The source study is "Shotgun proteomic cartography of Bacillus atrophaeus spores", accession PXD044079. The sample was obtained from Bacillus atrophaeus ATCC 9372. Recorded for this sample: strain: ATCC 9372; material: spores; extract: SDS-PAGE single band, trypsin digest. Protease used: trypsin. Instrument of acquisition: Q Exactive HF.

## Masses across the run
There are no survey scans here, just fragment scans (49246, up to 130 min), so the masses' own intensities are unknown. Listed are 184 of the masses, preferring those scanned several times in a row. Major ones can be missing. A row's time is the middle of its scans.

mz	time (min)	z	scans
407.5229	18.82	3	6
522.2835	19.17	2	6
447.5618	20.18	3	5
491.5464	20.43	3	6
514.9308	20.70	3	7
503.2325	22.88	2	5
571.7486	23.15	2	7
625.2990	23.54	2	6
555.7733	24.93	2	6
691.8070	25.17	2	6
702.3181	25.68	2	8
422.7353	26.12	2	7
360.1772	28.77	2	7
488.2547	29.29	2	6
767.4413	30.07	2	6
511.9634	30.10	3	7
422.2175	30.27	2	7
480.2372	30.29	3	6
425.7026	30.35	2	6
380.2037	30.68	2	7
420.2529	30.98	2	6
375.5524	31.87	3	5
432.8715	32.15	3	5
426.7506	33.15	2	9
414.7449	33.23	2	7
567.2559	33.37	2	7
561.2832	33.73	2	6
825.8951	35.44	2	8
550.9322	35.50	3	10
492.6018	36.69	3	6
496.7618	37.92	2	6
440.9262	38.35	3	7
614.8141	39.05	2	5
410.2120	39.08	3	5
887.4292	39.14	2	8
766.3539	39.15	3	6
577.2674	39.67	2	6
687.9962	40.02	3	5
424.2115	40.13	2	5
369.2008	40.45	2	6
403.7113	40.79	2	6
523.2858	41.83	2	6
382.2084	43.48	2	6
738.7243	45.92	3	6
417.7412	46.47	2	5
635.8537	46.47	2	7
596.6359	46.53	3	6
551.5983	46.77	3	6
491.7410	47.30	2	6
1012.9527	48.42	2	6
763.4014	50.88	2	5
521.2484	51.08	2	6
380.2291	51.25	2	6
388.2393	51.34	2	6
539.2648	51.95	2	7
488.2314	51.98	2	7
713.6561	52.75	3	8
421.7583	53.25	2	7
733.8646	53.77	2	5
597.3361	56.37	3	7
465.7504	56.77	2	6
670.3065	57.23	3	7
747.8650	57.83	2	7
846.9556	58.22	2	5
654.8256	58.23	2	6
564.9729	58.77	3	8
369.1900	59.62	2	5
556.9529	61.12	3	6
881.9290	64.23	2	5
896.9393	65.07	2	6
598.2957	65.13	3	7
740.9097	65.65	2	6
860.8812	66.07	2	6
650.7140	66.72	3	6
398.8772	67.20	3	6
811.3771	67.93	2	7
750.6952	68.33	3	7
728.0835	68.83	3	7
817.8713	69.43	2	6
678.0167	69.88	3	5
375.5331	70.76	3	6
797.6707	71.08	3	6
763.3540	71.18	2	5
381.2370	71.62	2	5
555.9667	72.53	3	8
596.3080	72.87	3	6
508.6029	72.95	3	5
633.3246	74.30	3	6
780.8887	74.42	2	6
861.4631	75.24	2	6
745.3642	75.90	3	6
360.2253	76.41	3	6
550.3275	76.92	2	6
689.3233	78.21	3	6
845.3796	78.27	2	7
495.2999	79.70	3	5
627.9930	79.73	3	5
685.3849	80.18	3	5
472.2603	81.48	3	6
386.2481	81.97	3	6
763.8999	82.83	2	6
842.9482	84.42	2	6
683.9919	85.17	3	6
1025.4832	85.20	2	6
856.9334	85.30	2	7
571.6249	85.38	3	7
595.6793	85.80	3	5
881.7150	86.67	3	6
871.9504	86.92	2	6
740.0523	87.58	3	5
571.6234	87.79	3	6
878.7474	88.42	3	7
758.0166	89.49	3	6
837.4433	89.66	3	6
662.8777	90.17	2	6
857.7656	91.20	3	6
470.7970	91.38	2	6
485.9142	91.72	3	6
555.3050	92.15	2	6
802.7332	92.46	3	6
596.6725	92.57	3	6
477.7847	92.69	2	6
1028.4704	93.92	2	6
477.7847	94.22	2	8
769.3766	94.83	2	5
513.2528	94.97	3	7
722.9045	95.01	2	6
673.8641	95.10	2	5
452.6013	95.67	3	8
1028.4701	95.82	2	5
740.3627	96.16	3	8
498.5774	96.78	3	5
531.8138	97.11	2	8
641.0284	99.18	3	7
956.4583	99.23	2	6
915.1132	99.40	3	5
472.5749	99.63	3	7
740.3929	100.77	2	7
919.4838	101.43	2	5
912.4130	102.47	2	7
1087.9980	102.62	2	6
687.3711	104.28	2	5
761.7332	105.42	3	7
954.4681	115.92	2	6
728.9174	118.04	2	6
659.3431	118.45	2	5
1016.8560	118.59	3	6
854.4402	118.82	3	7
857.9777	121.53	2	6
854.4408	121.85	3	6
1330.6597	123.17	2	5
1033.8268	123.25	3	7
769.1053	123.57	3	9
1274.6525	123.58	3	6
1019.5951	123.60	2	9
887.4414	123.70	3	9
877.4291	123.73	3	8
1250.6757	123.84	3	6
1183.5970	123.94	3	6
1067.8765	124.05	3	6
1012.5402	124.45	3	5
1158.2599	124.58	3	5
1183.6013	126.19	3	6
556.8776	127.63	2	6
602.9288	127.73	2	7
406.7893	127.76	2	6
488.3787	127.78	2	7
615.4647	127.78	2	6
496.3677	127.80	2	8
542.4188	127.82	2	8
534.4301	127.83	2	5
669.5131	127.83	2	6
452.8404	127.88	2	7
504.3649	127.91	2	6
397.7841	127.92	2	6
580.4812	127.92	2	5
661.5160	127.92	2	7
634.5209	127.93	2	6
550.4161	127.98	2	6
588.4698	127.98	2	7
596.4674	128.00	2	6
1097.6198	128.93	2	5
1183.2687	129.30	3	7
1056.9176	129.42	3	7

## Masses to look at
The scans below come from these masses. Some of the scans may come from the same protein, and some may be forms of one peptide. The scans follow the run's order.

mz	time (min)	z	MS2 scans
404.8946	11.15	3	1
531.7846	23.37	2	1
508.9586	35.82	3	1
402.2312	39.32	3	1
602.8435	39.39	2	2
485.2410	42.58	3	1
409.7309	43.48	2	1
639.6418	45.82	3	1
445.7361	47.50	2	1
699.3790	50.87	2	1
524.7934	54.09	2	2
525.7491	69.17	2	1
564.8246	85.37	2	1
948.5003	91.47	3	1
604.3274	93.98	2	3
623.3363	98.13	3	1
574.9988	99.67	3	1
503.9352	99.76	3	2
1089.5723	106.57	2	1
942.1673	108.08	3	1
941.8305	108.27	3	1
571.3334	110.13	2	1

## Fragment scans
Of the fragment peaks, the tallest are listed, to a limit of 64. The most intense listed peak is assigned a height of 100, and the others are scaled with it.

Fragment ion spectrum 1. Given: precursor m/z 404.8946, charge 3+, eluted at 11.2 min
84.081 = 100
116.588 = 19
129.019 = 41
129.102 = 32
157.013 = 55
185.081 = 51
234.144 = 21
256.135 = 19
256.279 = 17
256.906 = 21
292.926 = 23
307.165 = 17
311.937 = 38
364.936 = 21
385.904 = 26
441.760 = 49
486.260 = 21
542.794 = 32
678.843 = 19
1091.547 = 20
Interpreted peaks:
* 84.08 = imm(K-NH3)
* 441.76 = y(7)^2
* 129.10 = y(1)-H2O
* 542.79 = y(9)^2
* 234.14 = y(2)
* 307.17 = y(5)^2
Candidates:
  KSDLREIHSK (prob. 0.90)

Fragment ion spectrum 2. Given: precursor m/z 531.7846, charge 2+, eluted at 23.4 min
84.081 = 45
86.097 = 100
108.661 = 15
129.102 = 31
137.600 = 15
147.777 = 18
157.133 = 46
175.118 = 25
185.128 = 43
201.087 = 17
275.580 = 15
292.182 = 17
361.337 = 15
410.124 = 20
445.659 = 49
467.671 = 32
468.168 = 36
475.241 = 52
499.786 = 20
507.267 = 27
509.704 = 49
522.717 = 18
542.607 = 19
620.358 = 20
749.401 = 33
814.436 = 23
Interpreted peaks:
* 86.10 = imm(L/I)
* 475.24 = y(8)^2
* 157.13 = a(2)
* 84.08 = imm(K-NH3)
* 185.13 = b(2)
* 749.40 = y(6)
* 507.27 = y(4)
* 175.12 = y(1)
* 814.44 = y(7)-CH4SO
* 620.36 = y(5)
* 499.79 = p-CH4SO^2
* 201.09 = int AE
Candidates:
  IAEEIGM(+15.99)KR (prob. 0.99)

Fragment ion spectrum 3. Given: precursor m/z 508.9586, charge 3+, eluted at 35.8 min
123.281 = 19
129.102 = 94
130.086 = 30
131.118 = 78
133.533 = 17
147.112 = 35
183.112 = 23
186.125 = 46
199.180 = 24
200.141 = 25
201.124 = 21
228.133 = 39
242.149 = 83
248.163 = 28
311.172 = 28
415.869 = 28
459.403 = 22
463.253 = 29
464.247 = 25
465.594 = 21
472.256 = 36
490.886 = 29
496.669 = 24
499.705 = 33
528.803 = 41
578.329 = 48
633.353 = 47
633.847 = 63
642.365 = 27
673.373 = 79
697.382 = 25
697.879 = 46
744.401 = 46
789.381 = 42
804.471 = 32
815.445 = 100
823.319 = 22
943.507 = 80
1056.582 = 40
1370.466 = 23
Interpreted peaks:
* 815.45 = y(8)
* 129.10 = y(1)-H2O
* 242.15 = b(2)
* 943.51 = y(9)
* 673.37 = y(6)
* 633.85 = y(12)-NH3^2
* 578.33 = y(11)^2
* 697.88 = y(13)-NH3^2
* 744.40 = y(7)
* 528.80 = y(10)^2
* 1056.58 = y(10)
* 228.13 = int QV
* 472.26 = y(9)^2
* 147.11 = y(1)
* 130.09 = y(1)-NH3
* 642.37 = y(12)^2
* 200.14 = int QV-CO
Candidates:
  IQQVIQAAAQNGRK (prob. 0.99)

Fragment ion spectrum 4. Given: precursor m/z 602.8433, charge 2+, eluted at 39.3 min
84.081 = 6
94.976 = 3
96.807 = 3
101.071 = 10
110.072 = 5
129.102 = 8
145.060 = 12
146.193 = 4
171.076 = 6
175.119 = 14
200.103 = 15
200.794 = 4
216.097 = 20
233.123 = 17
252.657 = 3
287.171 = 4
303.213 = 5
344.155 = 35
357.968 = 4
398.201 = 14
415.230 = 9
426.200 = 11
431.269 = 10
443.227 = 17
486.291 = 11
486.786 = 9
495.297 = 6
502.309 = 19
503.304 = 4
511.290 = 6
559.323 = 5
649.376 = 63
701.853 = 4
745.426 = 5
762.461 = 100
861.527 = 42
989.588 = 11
Interpreted peaks:
* 762.46 = y(6)
* 649.38 = y(5)
* 861.53 = y(7)
* 344.16 = b(4)
* 216.10 = b(3)
* 502.31 = y(4)
* 443.23 = b(5)
* 200.10 = int AQ
* 175.12 = y(1)
* 145.06 = b(2)
* 426.20 = b(5)-NH3
* 989.59 = y(8)
* 101.07 = imm(Q)
* 431.27 = y(3)
* 415.23 = a(5)
* 486.79 = y(8)-NH3^2
* 495.30 = y(8)^2
* 84.08 = imm(K-NH3)
* 559.32 = y(10)^2
* 745.43 = y(6)-NH3
* 303.21 = y(2)
Candidates:
  SGAQVIFAQKR (prob. 0.99)

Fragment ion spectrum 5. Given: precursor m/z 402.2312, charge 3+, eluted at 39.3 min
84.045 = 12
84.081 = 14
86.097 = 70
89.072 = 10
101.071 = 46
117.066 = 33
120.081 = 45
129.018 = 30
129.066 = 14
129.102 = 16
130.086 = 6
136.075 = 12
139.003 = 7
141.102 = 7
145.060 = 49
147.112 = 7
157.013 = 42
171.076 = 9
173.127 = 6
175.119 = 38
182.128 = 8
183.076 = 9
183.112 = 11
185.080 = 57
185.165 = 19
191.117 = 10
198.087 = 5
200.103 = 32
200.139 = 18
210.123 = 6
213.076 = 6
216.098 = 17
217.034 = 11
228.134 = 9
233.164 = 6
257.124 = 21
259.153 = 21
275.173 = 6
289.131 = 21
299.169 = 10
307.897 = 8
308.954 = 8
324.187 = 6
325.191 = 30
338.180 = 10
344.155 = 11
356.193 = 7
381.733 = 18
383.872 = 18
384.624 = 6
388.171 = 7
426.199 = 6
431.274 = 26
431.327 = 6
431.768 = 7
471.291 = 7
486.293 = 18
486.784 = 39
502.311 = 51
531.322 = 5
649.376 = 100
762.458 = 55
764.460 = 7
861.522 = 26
Same neutral mass as scan 4, in a different charge state and at about the same time. Shared peaks include scan 4's b(3), b(4), y(1), y(3), y(4), y(5), y(6) and y(7).
Interpreted peaks:
* 649.38 = y(5)
* 86.10 = imm(L/I)
* 762.46 = y(6)
* 502.31 = y(4)
* 145.06 = b(2)
* 101.07 = imm(Q)
* 120.08 = imm(F)
* 486.78 = y(8)-NH3^2
* 175.12 = y(1)
* 117.07 = a(2)
* 200.10 = int AQ
* 325.19 = y(5)^2
* 861.52 = y(7)
* 431.27 = y(3)
* 257.12 = int GAQ
* 381.73 = y(6)^2
* 200.14 = int QV-CO
* 216.10 = b(3)
* 129.07 = int GA
* 84.08 = imm(K-NH3)
* 84.05 = imm(Q-NH3)
* 344.16 = b(4)
* 299.17 = int AQV
* 228.13 = int QV
* 356.19 = int GAQV
* 426.20 = b(5)-NH3
* 198.09 = b(3)-H2O
Candidates:
  SGAQVIFAQKR (prob. 0.99)

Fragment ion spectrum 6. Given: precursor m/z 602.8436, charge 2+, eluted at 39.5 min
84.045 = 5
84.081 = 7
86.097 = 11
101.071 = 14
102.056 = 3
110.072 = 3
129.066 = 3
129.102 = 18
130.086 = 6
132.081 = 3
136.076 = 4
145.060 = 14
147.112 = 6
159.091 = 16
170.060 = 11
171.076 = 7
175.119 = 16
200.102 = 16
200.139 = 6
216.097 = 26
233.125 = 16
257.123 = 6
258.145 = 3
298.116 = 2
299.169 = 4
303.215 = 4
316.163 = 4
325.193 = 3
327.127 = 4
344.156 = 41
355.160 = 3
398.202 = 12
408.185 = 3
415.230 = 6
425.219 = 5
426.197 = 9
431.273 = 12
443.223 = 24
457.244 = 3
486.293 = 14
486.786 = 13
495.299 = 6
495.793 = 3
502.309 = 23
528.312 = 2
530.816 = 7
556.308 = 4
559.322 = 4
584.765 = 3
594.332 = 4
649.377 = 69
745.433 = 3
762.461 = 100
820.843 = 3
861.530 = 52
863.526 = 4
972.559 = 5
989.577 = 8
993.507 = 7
The same precursor as scan 4 and at about the same time. The peaks in common include scan 4's y(2), y(3), y(4), y(5), y(6), y(7), y(8)^2 and y(10)^2.
Interpreted peaks:
* 762.46 = y(6)
* 649.38 = y(5)
* 861.53 = y(7)
* 344.16 = b(4)
* 216.10 = b(3)
* 443.22 = b(5)
* 502.31 = y(4)
* 200.10 = int AQ
* 175.12 = y(1)
* 101.07 = imm(Q)
* 145.06 = b(2)
* 486.79 = y(8)-NH3^2
* 431.27 = y(3)
* 86.10 = imm(L/I)
* 426.20 = b(5)-NH3
* 530.82 = y(9)^2
* 84.08 = imm(K-NH3)
* 495.30 = y(8)^2
* 415.23 = a(5)
* 257.12 = int GAQ
* 84.05 = imm(Q-NH3)
* 972.56 = y(8)-NH3
* 559.32 = y(10)^2
* 299.17 = int AQV
* 556.31 = b(6)
* 316.16 = a(4)
* 594.33 = p-NH3^2
* 327.13 = b(4)-NH3
* 303.22 = y(2)
* 325.19 = y(5)^2
* 745.43 = y(6)-NH3
* 129.07 = int GA
* 528.31 = a(6)
Candidates:
  SGAQVIFAQKR (prob. 0.99)

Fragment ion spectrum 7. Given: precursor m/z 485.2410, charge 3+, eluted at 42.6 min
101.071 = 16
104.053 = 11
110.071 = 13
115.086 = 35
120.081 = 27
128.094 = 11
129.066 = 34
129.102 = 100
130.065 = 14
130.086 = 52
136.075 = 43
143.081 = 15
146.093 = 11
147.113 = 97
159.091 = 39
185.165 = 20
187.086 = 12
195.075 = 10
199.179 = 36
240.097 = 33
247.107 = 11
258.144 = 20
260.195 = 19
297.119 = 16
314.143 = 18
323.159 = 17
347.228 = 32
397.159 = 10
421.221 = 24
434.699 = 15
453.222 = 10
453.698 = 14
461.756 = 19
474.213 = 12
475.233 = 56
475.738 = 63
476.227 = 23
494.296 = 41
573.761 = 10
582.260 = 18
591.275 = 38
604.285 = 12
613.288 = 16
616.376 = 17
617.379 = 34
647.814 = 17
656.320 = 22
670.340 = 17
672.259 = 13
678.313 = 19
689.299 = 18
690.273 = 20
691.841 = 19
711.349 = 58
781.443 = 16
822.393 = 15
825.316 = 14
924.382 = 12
Interpreted peaks:
* 129.10 = y(1)-H2O
* 147.11 = y(1)
* 130.09 = y(1)-NH3
* 136.08 = imm(Y)
* 115.09 = a(2)
* 656.32 = y(10)^2
* 258.14 = y(2)-NH3
* 691.84 = y(11)^2
* 689.30 = b(6)
* 647.81 = y(10)-NH3^2
* 101.07 = imm(Q)
* 143.08 = b(2)
Candidates:
  AAC(+57.02)RTEYDVLQK (prob. 0.90)
Likely co-fragmented peptide: QQGC(+57.02)FSIK (2+), giving y(2) 260.20, b(3) 314.14, y(3) 347.23, y(4) 494.30, y(6) 711.35

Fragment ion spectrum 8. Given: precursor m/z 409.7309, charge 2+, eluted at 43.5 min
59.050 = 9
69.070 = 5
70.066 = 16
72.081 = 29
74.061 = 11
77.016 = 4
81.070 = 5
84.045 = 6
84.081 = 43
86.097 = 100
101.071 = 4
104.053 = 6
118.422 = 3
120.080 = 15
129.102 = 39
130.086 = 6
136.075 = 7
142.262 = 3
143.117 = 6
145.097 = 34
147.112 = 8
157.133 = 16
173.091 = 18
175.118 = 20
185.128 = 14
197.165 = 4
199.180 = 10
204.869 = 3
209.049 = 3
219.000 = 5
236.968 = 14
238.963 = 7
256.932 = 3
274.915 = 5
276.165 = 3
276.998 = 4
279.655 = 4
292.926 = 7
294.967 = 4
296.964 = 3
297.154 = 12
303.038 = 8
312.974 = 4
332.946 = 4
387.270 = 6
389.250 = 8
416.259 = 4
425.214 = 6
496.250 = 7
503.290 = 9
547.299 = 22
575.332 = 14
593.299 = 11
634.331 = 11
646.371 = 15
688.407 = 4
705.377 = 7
Interpreted peaks:
* 86.10 = imm(L/I)
* 175.12 = y(1)
* 157.13 = a(2)
* 185.13 = b(2)
* 634.33 = y(5)
* 74.06 = imm(T)
* 503.29 = y(4)
* 389.25 = y(3)
* 705.38 = y(6)
* 104.05 = imm(M)
Candidates:
  IAMNTIR (prob. 0.90)

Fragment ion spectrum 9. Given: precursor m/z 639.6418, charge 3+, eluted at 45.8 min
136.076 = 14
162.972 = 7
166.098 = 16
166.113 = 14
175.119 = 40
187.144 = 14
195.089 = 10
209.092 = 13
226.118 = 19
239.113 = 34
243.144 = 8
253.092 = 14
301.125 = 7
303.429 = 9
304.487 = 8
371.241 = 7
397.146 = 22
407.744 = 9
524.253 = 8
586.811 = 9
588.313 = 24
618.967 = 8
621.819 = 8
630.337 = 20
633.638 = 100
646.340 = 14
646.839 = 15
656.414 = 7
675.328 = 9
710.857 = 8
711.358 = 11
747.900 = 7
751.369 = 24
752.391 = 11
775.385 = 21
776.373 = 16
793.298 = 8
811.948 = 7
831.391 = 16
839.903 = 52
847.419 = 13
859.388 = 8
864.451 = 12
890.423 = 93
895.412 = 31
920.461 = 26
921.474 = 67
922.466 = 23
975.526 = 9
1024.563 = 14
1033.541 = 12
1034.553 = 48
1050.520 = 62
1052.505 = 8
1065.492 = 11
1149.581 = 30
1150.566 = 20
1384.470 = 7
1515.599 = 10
Interpreted peaks:
* 633.64 = p-H2O^3
* 890.42 = y(15)^2
* 839.90 = y(14)^2
* 175.12 = y(1)
* 239.11 = b(2)
* 588.31 = y(5)
* 775.39 = y(13)^2
* 831.39 = y(14)-NH3^2
* 646.84 = y(11)^2 isotope
* 136.08 = imm(Y)
* 166.11 = y(2)^2
* 646.34 = y(11)^2
* 711.36 = y(12)^2 isotope
* 407.74 = y(7)^2
* 710.86 = y(12)^2
* 793.30 = b(7)-H2O
Candidates:
  HTEEEGQYELIAGERR (prob. 0.99)
Likely co-fragmented peptide: KVEGIYGNIER (2+), giving y(6) 751.37, y(7) 864.45, y(8) 921.47, y(9) 1050.52, y(10) 1149.58

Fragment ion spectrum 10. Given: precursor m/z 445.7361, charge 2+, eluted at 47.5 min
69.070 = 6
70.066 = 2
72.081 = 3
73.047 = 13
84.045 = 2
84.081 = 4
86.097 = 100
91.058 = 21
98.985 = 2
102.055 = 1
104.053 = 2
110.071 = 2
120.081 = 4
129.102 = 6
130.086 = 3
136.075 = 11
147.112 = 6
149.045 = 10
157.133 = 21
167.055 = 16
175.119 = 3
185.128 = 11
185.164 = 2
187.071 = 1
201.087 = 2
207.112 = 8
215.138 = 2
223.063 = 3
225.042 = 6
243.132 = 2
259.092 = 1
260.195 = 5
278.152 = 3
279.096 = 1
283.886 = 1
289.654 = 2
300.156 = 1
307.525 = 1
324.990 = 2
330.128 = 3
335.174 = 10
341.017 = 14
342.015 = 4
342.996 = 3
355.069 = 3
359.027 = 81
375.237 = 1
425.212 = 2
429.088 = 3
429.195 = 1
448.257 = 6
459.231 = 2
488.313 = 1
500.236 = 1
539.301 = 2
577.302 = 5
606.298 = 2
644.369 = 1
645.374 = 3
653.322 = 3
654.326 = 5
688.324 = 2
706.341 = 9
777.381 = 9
Compared with scan 2, this peptide measures about 172.10 Da lighter. Shared peaks include that scan's b(2). Moved by the same mass: scan 2's y(4) to 335.17 (y(3) here), y(5) to 448.26 (y(4) here), y(6) to 577.30 (y(5) here).
Interpreted peaks:
* 86.10 = imm(L/I)
* 157.13 = a(2)
* 185.13 = b(2)
* 335.17 = y(3)
* 706.34 = y(6)
* 777.38 = y(7)
* 448.26 = y(4)
* 147.11 = y(1)
* 129.10 = y(1)-H2O
* 577.30 = y(5)
* 84.08 = imm(K-NH3)
* 330.13 = int AEE
* 278.15 = y(2)
* 130.09 = y(1)-NH3
* 84.05 = imm(E-H2O)
* 104.05 = imm(M)
* 102.06 = imm(E)
* 429.20 = int EEIG
* 300.16 = int EIG
Candidates:
  IAEEIGMK (prob. 0.99)

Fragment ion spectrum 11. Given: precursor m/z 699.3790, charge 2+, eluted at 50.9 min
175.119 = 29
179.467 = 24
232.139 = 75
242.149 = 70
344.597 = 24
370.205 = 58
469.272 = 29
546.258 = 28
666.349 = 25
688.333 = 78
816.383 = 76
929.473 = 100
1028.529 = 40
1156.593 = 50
Against scan 3, the neutral mass is about 127.11 Da lighter. Recurring here: scan 3's b(2). Shifted by that mass: scan 3's y(6) to 546.26 (y(5) here), y(8) to 688.33 (y(7) here), y(9) to 816.38 (y(8) here), y(10) to 929.47 (y(9) here).
Interpreted peaks:
* 929.47 = y(9)
* 688.33 = y(7)
* 816.38 = y(8)
* 232.14 = y(2)
* 242.15 = b(2)
* 370.21 = b(3)
* 1156.59 = y(11)
* 1028.53 = y(10)
* 175.12 = y(1)
* 469.27 = b(4)
* 546.26 = y(5)
Candidates:
  IQQVIQAAAQN(+0.98)GR (prob. 0.98)

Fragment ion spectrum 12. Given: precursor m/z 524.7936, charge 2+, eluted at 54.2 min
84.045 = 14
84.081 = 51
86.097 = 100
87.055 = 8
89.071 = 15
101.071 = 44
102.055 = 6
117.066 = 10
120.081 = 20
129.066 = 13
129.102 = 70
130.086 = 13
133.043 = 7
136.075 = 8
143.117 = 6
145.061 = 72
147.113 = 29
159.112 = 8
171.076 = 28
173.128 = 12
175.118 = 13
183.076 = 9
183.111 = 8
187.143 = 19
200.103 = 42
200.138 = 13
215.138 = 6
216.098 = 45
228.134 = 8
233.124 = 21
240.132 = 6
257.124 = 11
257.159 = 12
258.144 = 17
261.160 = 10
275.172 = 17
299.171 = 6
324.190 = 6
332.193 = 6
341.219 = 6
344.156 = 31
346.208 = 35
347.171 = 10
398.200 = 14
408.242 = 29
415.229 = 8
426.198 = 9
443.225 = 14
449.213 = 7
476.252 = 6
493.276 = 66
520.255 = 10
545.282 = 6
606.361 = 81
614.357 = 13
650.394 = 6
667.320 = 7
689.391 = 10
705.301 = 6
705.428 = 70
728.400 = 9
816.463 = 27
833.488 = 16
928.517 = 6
Compared with scan 5, this peptide measures about 156.10 Da lighter. Shared peaks include scan 5's b(2), b(3) and b(4). Shifted by that mass: scan 5's y(3) to 275.17 (y(2) here), y(4) to 346.21 (y(3) here), y(5) to 493.28 (y(4) here), y(6) to 606.36 (y(5) here), y(7) to 705.43 (y(6) here).
Interpreted peaks:
* 86.10 = imm(L/I)
* 606.36 = y(5)
* 145.06 = b(2)
* 705.43 = y(6)
* 129.10 = y(1)-H2O
* 493.28 = y(4)
* 84.08 = imm(K-NH3)
* 216.10 = b(3)
* 101.07 = imm(Q)
* 200.10 = int AQ
* 346.21 = y(3)
* 344.16 = b(4)
* 147.11 = y(1)
* 816.46 = y(7)-NH3
* 120.08 = imm(F)
* 258.14 = y(2)-NH3
* 275.17 = y(2)
* 833.49 = y(7)
* 443.23 = b(5)
* 84.05 = imm(Q-NH3)
* 130.09 = y(1)-NH3
* 200.14 = int QV-CO
* 129.07 = int GA
* 257.16 = y(2)-H2O
* 257.12 = int GAQ
* 347.17 = int FAQ
* 261.16 = int IF
* 117.07 = a(2)
* 426.20 = b(5)-NH3
* 228.13 = int QV
* 415.23 = a(5)
* 299.17 = int AQV
* 341.22 = int QVI
* 476.25 = y(4)-NH3
Candidates:
  SGAQVIFAQK (prob. 0.99)

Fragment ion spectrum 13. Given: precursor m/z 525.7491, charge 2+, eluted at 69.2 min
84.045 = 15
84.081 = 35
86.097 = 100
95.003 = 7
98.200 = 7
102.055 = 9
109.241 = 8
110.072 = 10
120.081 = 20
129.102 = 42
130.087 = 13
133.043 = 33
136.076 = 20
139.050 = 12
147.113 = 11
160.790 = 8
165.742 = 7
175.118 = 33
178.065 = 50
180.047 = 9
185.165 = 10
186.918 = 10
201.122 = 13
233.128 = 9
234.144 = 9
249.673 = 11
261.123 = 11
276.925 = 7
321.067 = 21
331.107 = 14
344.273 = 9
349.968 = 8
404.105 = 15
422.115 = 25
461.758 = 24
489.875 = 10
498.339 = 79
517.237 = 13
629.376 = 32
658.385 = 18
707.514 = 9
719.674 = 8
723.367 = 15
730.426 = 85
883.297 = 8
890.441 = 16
Interpreted peaks:
* 86.10 = imm(L/I)
* 730.43 = y(6)
* 498.34 = y(4)
* 175.12 = y(1)
* 133.04 = a(1)
* 629.38 = y(5)
* 422.12 = b(3)
* 321.07 = b(2)
* 404.11 = b(3)-H2O
* 517.24 = p-NH3^2
* 249.67 = y(4)^2
Candidates:
  C(+57.02)C(+57.02)TMPLLR (prob. 0.99)

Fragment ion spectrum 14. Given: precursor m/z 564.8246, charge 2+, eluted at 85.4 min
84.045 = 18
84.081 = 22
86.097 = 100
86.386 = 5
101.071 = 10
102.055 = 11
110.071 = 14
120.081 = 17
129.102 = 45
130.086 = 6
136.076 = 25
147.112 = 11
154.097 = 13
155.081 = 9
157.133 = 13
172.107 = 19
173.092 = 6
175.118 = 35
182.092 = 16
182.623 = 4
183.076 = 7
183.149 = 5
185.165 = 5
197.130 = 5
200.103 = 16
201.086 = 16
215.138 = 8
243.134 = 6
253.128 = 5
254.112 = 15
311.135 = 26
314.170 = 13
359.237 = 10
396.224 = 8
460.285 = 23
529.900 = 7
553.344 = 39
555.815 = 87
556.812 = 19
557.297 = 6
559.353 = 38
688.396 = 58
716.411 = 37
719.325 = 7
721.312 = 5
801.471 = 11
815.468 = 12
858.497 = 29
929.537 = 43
Interpreted peaks:
* 86.10 = imm(L/I)
* 555.82 = p-H2O^2
* 553.34 = y(5)
* 716.41 = y(6)
* 175.12 = y(1)
* 136.08 = imm(Y)
* 84.05 = imm(E-H2O)
* 201.09 = b(2)
* 314.17 = b(3)
* 815.47 = y(7)
* 102.06 = a(1)
* 359.24 = y(3)
* 183.08 = b(2)-H2O
* 173.09 = a(2)
Candidates:
  EALVYPPALR (prob. 0.99)

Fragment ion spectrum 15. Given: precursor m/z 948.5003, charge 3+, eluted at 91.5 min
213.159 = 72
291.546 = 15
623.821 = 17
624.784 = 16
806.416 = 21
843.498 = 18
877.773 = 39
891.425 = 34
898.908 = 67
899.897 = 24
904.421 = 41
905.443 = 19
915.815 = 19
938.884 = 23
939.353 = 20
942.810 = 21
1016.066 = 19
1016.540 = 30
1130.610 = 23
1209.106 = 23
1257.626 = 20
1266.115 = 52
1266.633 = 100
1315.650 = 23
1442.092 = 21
Interpreted peaks: nothing assigned
Candidates: no peptide assigned

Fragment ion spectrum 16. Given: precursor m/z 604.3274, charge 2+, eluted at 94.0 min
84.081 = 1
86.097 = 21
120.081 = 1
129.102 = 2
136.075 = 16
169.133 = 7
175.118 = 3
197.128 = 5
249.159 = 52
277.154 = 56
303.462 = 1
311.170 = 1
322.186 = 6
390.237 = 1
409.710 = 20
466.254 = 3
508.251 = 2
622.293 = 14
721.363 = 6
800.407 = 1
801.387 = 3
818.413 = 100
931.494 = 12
Interpreted peaks:
* 818.41 = y(7)
* 277.15 = b(2)
* 249.16 = a(2)
* 86.10 = imm(L/I)
* 409.71 = y(7)^2
* 136.08 = imm(Y)
* 622.29 = y(5)
* 931.49 = y(8)
* 169.13 = int PV-CO
* 721.36 = y(6)
* 322.19 = y(2)
* 197.13 = int PV
* 801.39 = y(7)-NH3
* 175.12 = y(1)
* 466.25 = y(8)^2
* 508.25 = y(4)
* 390.24 = b(3)
* 311.17 = int PVN
* 120.08 = imm(F)
* 800.41 = y(7)-H2O
Candidates:
  YLIPVNGEFR (prob. 0.99)

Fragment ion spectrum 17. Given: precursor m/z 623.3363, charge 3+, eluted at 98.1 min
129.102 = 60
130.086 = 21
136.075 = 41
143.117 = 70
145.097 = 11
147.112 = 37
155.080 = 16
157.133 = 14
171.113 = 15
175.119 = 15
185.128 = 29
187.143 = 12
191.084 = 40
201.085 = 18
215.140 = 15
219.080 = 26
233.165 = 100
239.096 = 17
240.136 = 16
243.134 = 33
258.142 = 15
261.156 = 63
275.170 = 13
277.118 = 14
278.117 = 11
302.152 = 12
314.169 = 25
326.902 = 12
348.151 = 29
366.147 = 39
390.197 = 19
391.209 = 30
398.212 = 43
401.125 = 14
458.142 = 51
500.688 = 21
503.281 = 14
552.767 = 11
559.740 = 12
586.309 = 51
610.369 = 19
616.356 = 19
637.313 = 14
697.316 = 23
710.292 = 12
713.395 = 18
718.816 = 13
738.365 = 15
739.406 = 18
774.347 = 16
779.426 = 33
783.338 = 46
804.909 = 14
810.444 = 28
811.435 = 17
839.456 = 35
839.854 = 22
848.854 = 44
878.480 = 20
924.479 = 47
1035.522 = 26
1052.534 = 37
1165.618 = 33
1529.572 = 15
Interpreted peaks:
* 233.17 = a(2)
* 261.16 = b(2)
* 129.10 = y(1)-H2O
* 924.48 = y(8)
* 398.21 = y(3)
* 147.11 = y(1)
* 1052.53 = y(9)
* 1165.62 = y(10)
* 348.15 = int FEA
* 810.44 = y(7)
* 1035.52 = y(9)-NH3
* 314.17 = int EAL
* 130.09 = y(1)-NH3
* 610.37 = y(5)
* 390.20 = b(3)
* 739.41 = y(6)
Candidates:
  LFEALEIQNAELVHNK (prob. 0.99)

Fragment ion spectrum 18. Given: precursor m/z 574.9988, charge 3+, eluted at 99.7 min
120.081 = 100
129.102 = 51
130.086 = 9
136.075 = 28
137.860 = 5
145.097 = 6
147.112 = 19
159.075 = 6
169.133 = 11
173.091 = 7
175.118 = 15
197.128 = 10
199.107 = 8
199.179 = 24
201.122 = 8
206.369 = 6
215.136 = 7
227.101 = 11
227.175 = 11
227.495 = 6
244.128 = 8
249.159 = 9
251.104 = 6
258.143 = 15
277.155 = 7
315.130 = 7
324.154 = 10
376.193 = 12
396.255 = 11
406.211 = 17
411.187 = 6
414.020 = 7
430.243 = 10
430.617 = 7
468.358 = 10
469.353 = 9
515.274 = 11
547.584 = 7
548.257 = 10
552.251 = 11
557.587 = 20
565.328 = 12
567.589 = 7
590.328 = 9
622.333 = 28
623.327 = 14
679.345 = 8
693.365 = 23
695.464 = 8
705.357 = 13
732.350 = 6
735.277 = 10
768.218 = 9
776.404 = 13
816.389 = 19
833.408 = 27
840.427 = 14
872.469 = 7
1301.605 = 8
Interpreted peaks:
* 129.10 = y(1)-H2O
* 833.41 = y(7)
* 199.18 = a(2)
* 147.11 = y(1)
* 816.39 = y(7)-NH3
* 406.21 = y(3)
* 258.14 = y(2)-NH3
* 705.36 = y(6)
* 227.18 = b(2)
* 515.27 = y(9)^2
* 169.13 = b(3)-H2O^2
* 396.26 = b(7)^2
* 468.36 = b(4)
* 324.15 = int PEP
* 130.09 = y(1)-NH3
* 590.33 = y(5)
* 315.13 = int QDA
Candidates:
  LLKLPEPVQDAIMQK (prob. 0.99)

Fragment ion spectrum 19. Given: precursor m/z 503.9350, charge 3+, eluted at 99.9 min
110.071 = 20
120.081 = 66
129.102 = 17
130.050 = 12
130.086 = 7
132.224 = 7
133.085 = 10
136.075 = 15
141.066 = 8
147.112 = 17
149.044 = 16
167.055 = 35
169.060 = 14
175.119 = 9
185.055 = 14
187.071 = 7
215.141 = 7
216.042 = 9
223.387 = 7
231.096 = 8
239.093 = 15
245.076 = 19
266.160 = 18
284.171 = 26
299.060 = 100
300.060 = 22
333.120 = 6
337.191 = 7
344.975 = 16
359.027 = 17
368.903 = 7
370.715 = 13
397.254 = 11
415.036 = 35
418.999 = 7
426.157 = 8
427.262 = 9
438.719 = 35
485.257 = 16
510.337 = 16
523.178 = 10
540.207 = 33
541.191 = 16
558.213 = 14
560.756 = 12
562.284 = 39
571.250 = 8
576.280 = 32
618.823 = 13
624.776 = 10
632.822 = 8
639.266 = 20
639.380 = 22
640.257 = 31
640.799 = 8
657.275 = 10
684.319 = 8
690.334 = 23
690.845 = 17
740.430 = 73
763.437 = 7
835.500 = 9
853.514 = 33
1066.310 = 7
Interpreted peaks:
* 740.43 = y(6)
* 853.51 = y(7)
* 540.21 = b(5)-H2O
* 640.26 = b(6)-NH3
* 284.17 = y(2)
* 639.38 = y(5)
* 639.27 = b(6)-H2O
* 110.07 = imm(H)
* 266.16 = y(2)-H2O
* 147.11 = y(1)
* 129.10 = y(1)-H2O
* 541.19 = b(5)-NH3
* 510.34 = y(4)
* 169.06 = b(2)-NH3
* 558.21 = b(5)
* 370.72 = y(6)^2
* 397.25 = y(3)
* 657.28 = b(6)
* 427.26 = y(7)^2
* 835.50 = y(7)-H2O
* 426.16 = b(4)-H2O
* 130.09 = y(1)-NH3
Candidates:
  QGEENVLTELLHK (prob. 0.99)

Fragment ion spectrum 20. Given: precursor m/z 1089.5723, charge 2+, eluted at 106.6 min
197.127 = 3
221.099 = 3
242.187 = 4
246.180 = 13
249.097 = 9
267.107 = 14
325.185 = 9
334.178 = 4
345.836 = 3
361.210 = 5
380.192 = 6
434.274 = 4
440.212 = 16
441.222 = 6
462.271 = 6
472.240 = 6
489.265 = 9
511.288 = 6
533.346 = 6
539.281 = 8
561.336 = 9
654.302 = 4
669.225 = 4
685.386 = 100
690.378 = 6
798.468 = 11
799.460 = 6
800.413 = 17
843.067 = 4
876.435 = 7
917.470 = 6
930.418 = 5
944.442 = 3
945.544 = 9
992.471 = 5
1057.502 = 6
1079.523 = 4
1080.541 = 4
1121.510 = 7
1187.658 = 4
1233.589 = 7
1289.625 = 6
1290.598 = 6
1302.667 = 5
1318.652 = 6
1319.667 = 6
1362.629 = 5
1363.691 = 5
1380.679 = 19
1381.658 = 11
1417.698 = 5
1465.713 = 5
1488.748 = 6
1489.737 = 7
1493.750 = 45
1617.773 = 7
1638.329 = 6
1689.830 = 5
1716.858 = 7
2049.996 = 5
Interpreted peaks:
* 685.39 = y(6)
* 1493.75 = b(13)
* 1380.68 = b(12)
* 800.41 = y(14)-H2O^2
* 440.21 = int PVQD
* 246.18 = y(2)
* 798.47 = y(7)
* 561.34 = b(5)
* 325.19 = int PVQ
* 489.27 = y(4)
* 945.54 = y(8)
* 539.28 = int PVQDV
* 1233.59 = b(11)
* 1617.77 = y(14)
* 1716.86 = y(15)
* 876.44 = b(8)
* 1488.75 = y(13)
* 690.38 = b(6)
* 462.27 = b(4)
* 533.35 = a(5)
* 472.24 = y(4)-NH3
* 1417.70 = y(12)
* 361.21 = y(3)
* 1187.66 = y(10)
* 434.27 = a(4)
* 242.19 = b(2)
* 197.13 = int PV
Candidates:
  KLGYVEADDELFIPVQDVK (prob. 0.99)

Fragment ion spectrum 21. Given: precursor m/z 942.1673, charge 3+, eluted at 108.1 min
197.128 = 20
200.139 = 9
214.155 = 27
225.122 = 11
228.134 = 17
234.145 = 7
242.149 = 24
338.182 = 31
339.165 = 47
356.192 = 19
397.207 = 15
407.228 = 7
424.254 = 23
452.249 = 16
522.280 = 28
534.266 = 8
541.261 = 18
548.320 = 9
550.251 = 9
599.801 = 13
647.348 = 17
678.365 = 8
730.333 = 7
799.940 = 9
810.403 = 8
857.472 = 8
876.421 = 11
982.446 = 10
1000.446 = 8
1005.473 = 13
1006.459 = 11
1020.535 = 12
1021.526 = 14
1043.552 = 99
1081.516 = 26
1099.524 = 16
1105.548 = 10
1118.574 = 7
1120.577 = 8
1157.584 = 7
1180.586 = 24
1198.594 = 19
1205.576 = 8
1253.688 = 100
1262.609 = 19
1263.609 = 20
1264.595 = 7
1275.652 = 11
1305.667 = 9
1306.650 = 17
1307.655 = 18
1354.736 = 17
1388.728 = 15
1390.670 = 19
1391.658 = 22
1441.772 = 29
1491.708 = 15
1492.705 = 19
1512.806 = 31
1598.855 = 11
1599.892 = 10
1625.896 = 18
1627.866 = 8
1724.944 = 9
Interpreted peaks: nothing assigned
Candidates: unidentified
Several fragments fit a peptide of similar m/z: QLNIEEGDTVVIASTPIPGHELIYSK (3+), giving y(2) 234.15, b(2) 242.15, b(3) 356.19, y(3) 397.21, y(9) 1043.55, b(10) 1099.52, b(11) 1198.59, y(11) 1253.69, y(12) 1354.74, y(13) 1441.77, y(14) 1512.81, y(15) 1625.90

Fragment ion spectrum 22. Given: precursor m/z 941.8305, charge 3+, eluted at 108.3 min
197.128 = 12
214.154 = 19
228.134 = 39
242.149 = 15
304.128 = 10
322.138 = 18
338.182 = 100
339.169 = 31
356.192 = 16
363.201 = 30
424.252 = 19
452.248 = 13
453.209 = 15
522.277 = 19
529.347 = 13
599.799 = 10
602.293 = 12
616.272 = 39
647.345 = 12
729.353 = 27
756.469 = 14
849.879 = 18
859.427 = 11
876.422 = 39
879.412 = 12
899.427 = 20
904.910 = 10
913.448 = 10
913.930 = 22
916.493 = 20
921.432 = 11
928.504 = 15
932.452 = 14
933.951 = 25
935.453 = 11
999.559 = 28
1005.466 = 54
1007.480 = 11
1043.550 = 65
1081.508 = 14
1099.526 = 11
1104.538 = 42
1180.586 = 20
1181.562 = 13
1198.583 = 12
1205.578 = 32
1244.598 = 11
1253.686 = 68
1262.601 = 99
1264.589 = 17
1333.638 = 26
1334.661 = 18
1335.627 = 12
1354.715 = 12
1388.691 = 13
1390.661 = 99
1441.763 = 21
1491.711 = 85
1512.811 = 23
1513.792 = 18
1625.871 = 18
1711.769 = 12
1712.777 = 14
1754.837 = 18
Interpreted peaks:
* 338.18 = b(3)-H2O
* 1253.69 = y(11)
* 1043.55 = y(9)
* 339.17 = b(3)-NH3
* 1512.81 = y(14)
* 1441.76 = y(13)
* 1180.59 = b(11)-H2O
* 522.28 = y(9)^2
* 214.15 = a(2)
* 1625.87 = y(15)
* 356.19 = b(3)
* 242.15 = b(2)
* 1081.51 = b(10)-H2O
* 452.25 = b(4)-NH3
* 1181.56 = b(11)-NH3
* 1198.58 = b(11)
* 647.35 = int PGHELI
* 1099.53 = b(10)
Candidates:
  QLNIEEGDTVVIASTPIPGHELIYSK (prob. 0.90)

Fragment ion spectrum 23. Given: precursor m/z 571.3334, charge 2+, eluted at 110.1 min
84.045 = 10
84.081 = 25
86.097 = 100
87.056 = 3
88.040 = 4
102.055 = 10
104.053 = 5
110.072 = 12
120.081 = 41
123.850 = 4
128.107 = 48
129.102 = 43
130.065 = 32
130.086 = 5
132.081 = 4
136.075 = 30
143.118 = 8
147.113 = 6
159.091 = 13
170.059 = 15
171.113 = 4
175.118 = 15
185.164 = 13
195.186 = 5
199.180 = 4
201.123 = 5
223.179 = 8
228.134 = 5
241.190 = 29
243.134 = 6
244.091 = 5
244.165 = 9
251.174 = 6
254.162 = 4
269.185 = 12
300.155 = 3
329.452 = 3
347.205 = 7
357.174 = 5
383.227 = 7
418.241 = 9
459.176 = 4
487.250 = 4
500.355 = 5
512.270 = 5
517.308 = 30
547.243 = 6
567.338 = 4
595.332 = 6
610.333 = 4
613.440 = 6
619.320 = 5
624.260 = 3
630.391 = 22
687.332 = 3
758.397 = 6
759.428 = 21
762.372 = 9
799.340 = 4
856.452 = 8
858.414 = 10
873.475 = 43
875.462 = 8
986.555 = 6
Interpreted peaks: nothing assigned
Candidates: no peptide assigned

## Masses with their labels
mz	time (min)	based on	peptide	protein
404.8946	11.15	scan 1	KSDLREIHSK	rnj
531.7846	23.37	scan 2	IAEEIGM(+15.99)KR	rnj
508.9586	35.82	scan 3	IQQVIQAAAQNGRK	rnj
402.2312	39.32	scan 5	SGAQVIFAQKR	rnj
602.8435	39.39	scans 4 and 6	SGAQVIFAQKR	rnj
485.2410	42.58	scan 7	AAC(+57.02)RTEYDVLQK	Aminohydrolase (A0ABM5LV14)
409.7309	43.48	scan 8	IAMNTIR	noc
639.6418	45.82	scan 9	HTEEEGQYELIAGERR	noc
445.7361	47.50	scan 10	IAEEIGMK	rnj
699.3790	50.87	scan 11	IQQVIQAAAQN(+0.98)GR	rnj
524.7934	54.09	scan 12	SGAQVIFAQK	rnj
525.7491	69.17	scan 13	C(+57.02)C(+57.02)TMPLLR	Aminohydrolase (A0ABM5LV14)
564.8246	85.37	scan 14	EALVYPPALR	Aminohydrolase (A0ABM5LV14)
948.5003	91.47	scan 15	unknown	-
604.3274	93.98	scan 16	YLIPVNGEFR	rnj
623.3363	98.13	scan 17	LFEALEIQNAELVHNK	galT
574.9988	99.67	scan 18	LLKLPEPVQDAIMQK	noc
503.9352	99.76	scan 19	QGEENVLTELLHK	Aminohydrolase (A0ABM5LV14)
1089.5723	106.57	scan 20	KLGYVEADDELFIPVQDVK	rnj
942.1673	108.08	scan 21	unknown	-
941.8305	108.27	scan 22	QLNIEEGDTVVIASTPIPGHELIYSK	rnj
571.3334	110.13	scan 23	unknown	-

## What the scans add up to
- Scans 1, 2, 3, 4, 5, 6, 10, 11, 12, 16, 20 and 22: 10 peptides of Ribonuclease J (rnj, A0ABN3ZBL5). These scans cover residues 116-125, 239-252, 269-287, 319-344, 352-362, 385-394 and 402-410 of its 555 residues.
- Scans 7, 13, 14 and 19: 4 peptides of Aminohydrolase (BATR1942_04195, A0ABM5LV14). These scans cover residues 12-23, 110-122, 195-204 and 277-284 of its 286 residues.
- Scans 8, 9 and 18: 3 peptides of Nucleoid occlusion protein (noc, A0ABM5M398). These scans cover residues 74-89, 167-181 and 245-251 of its 283 residues.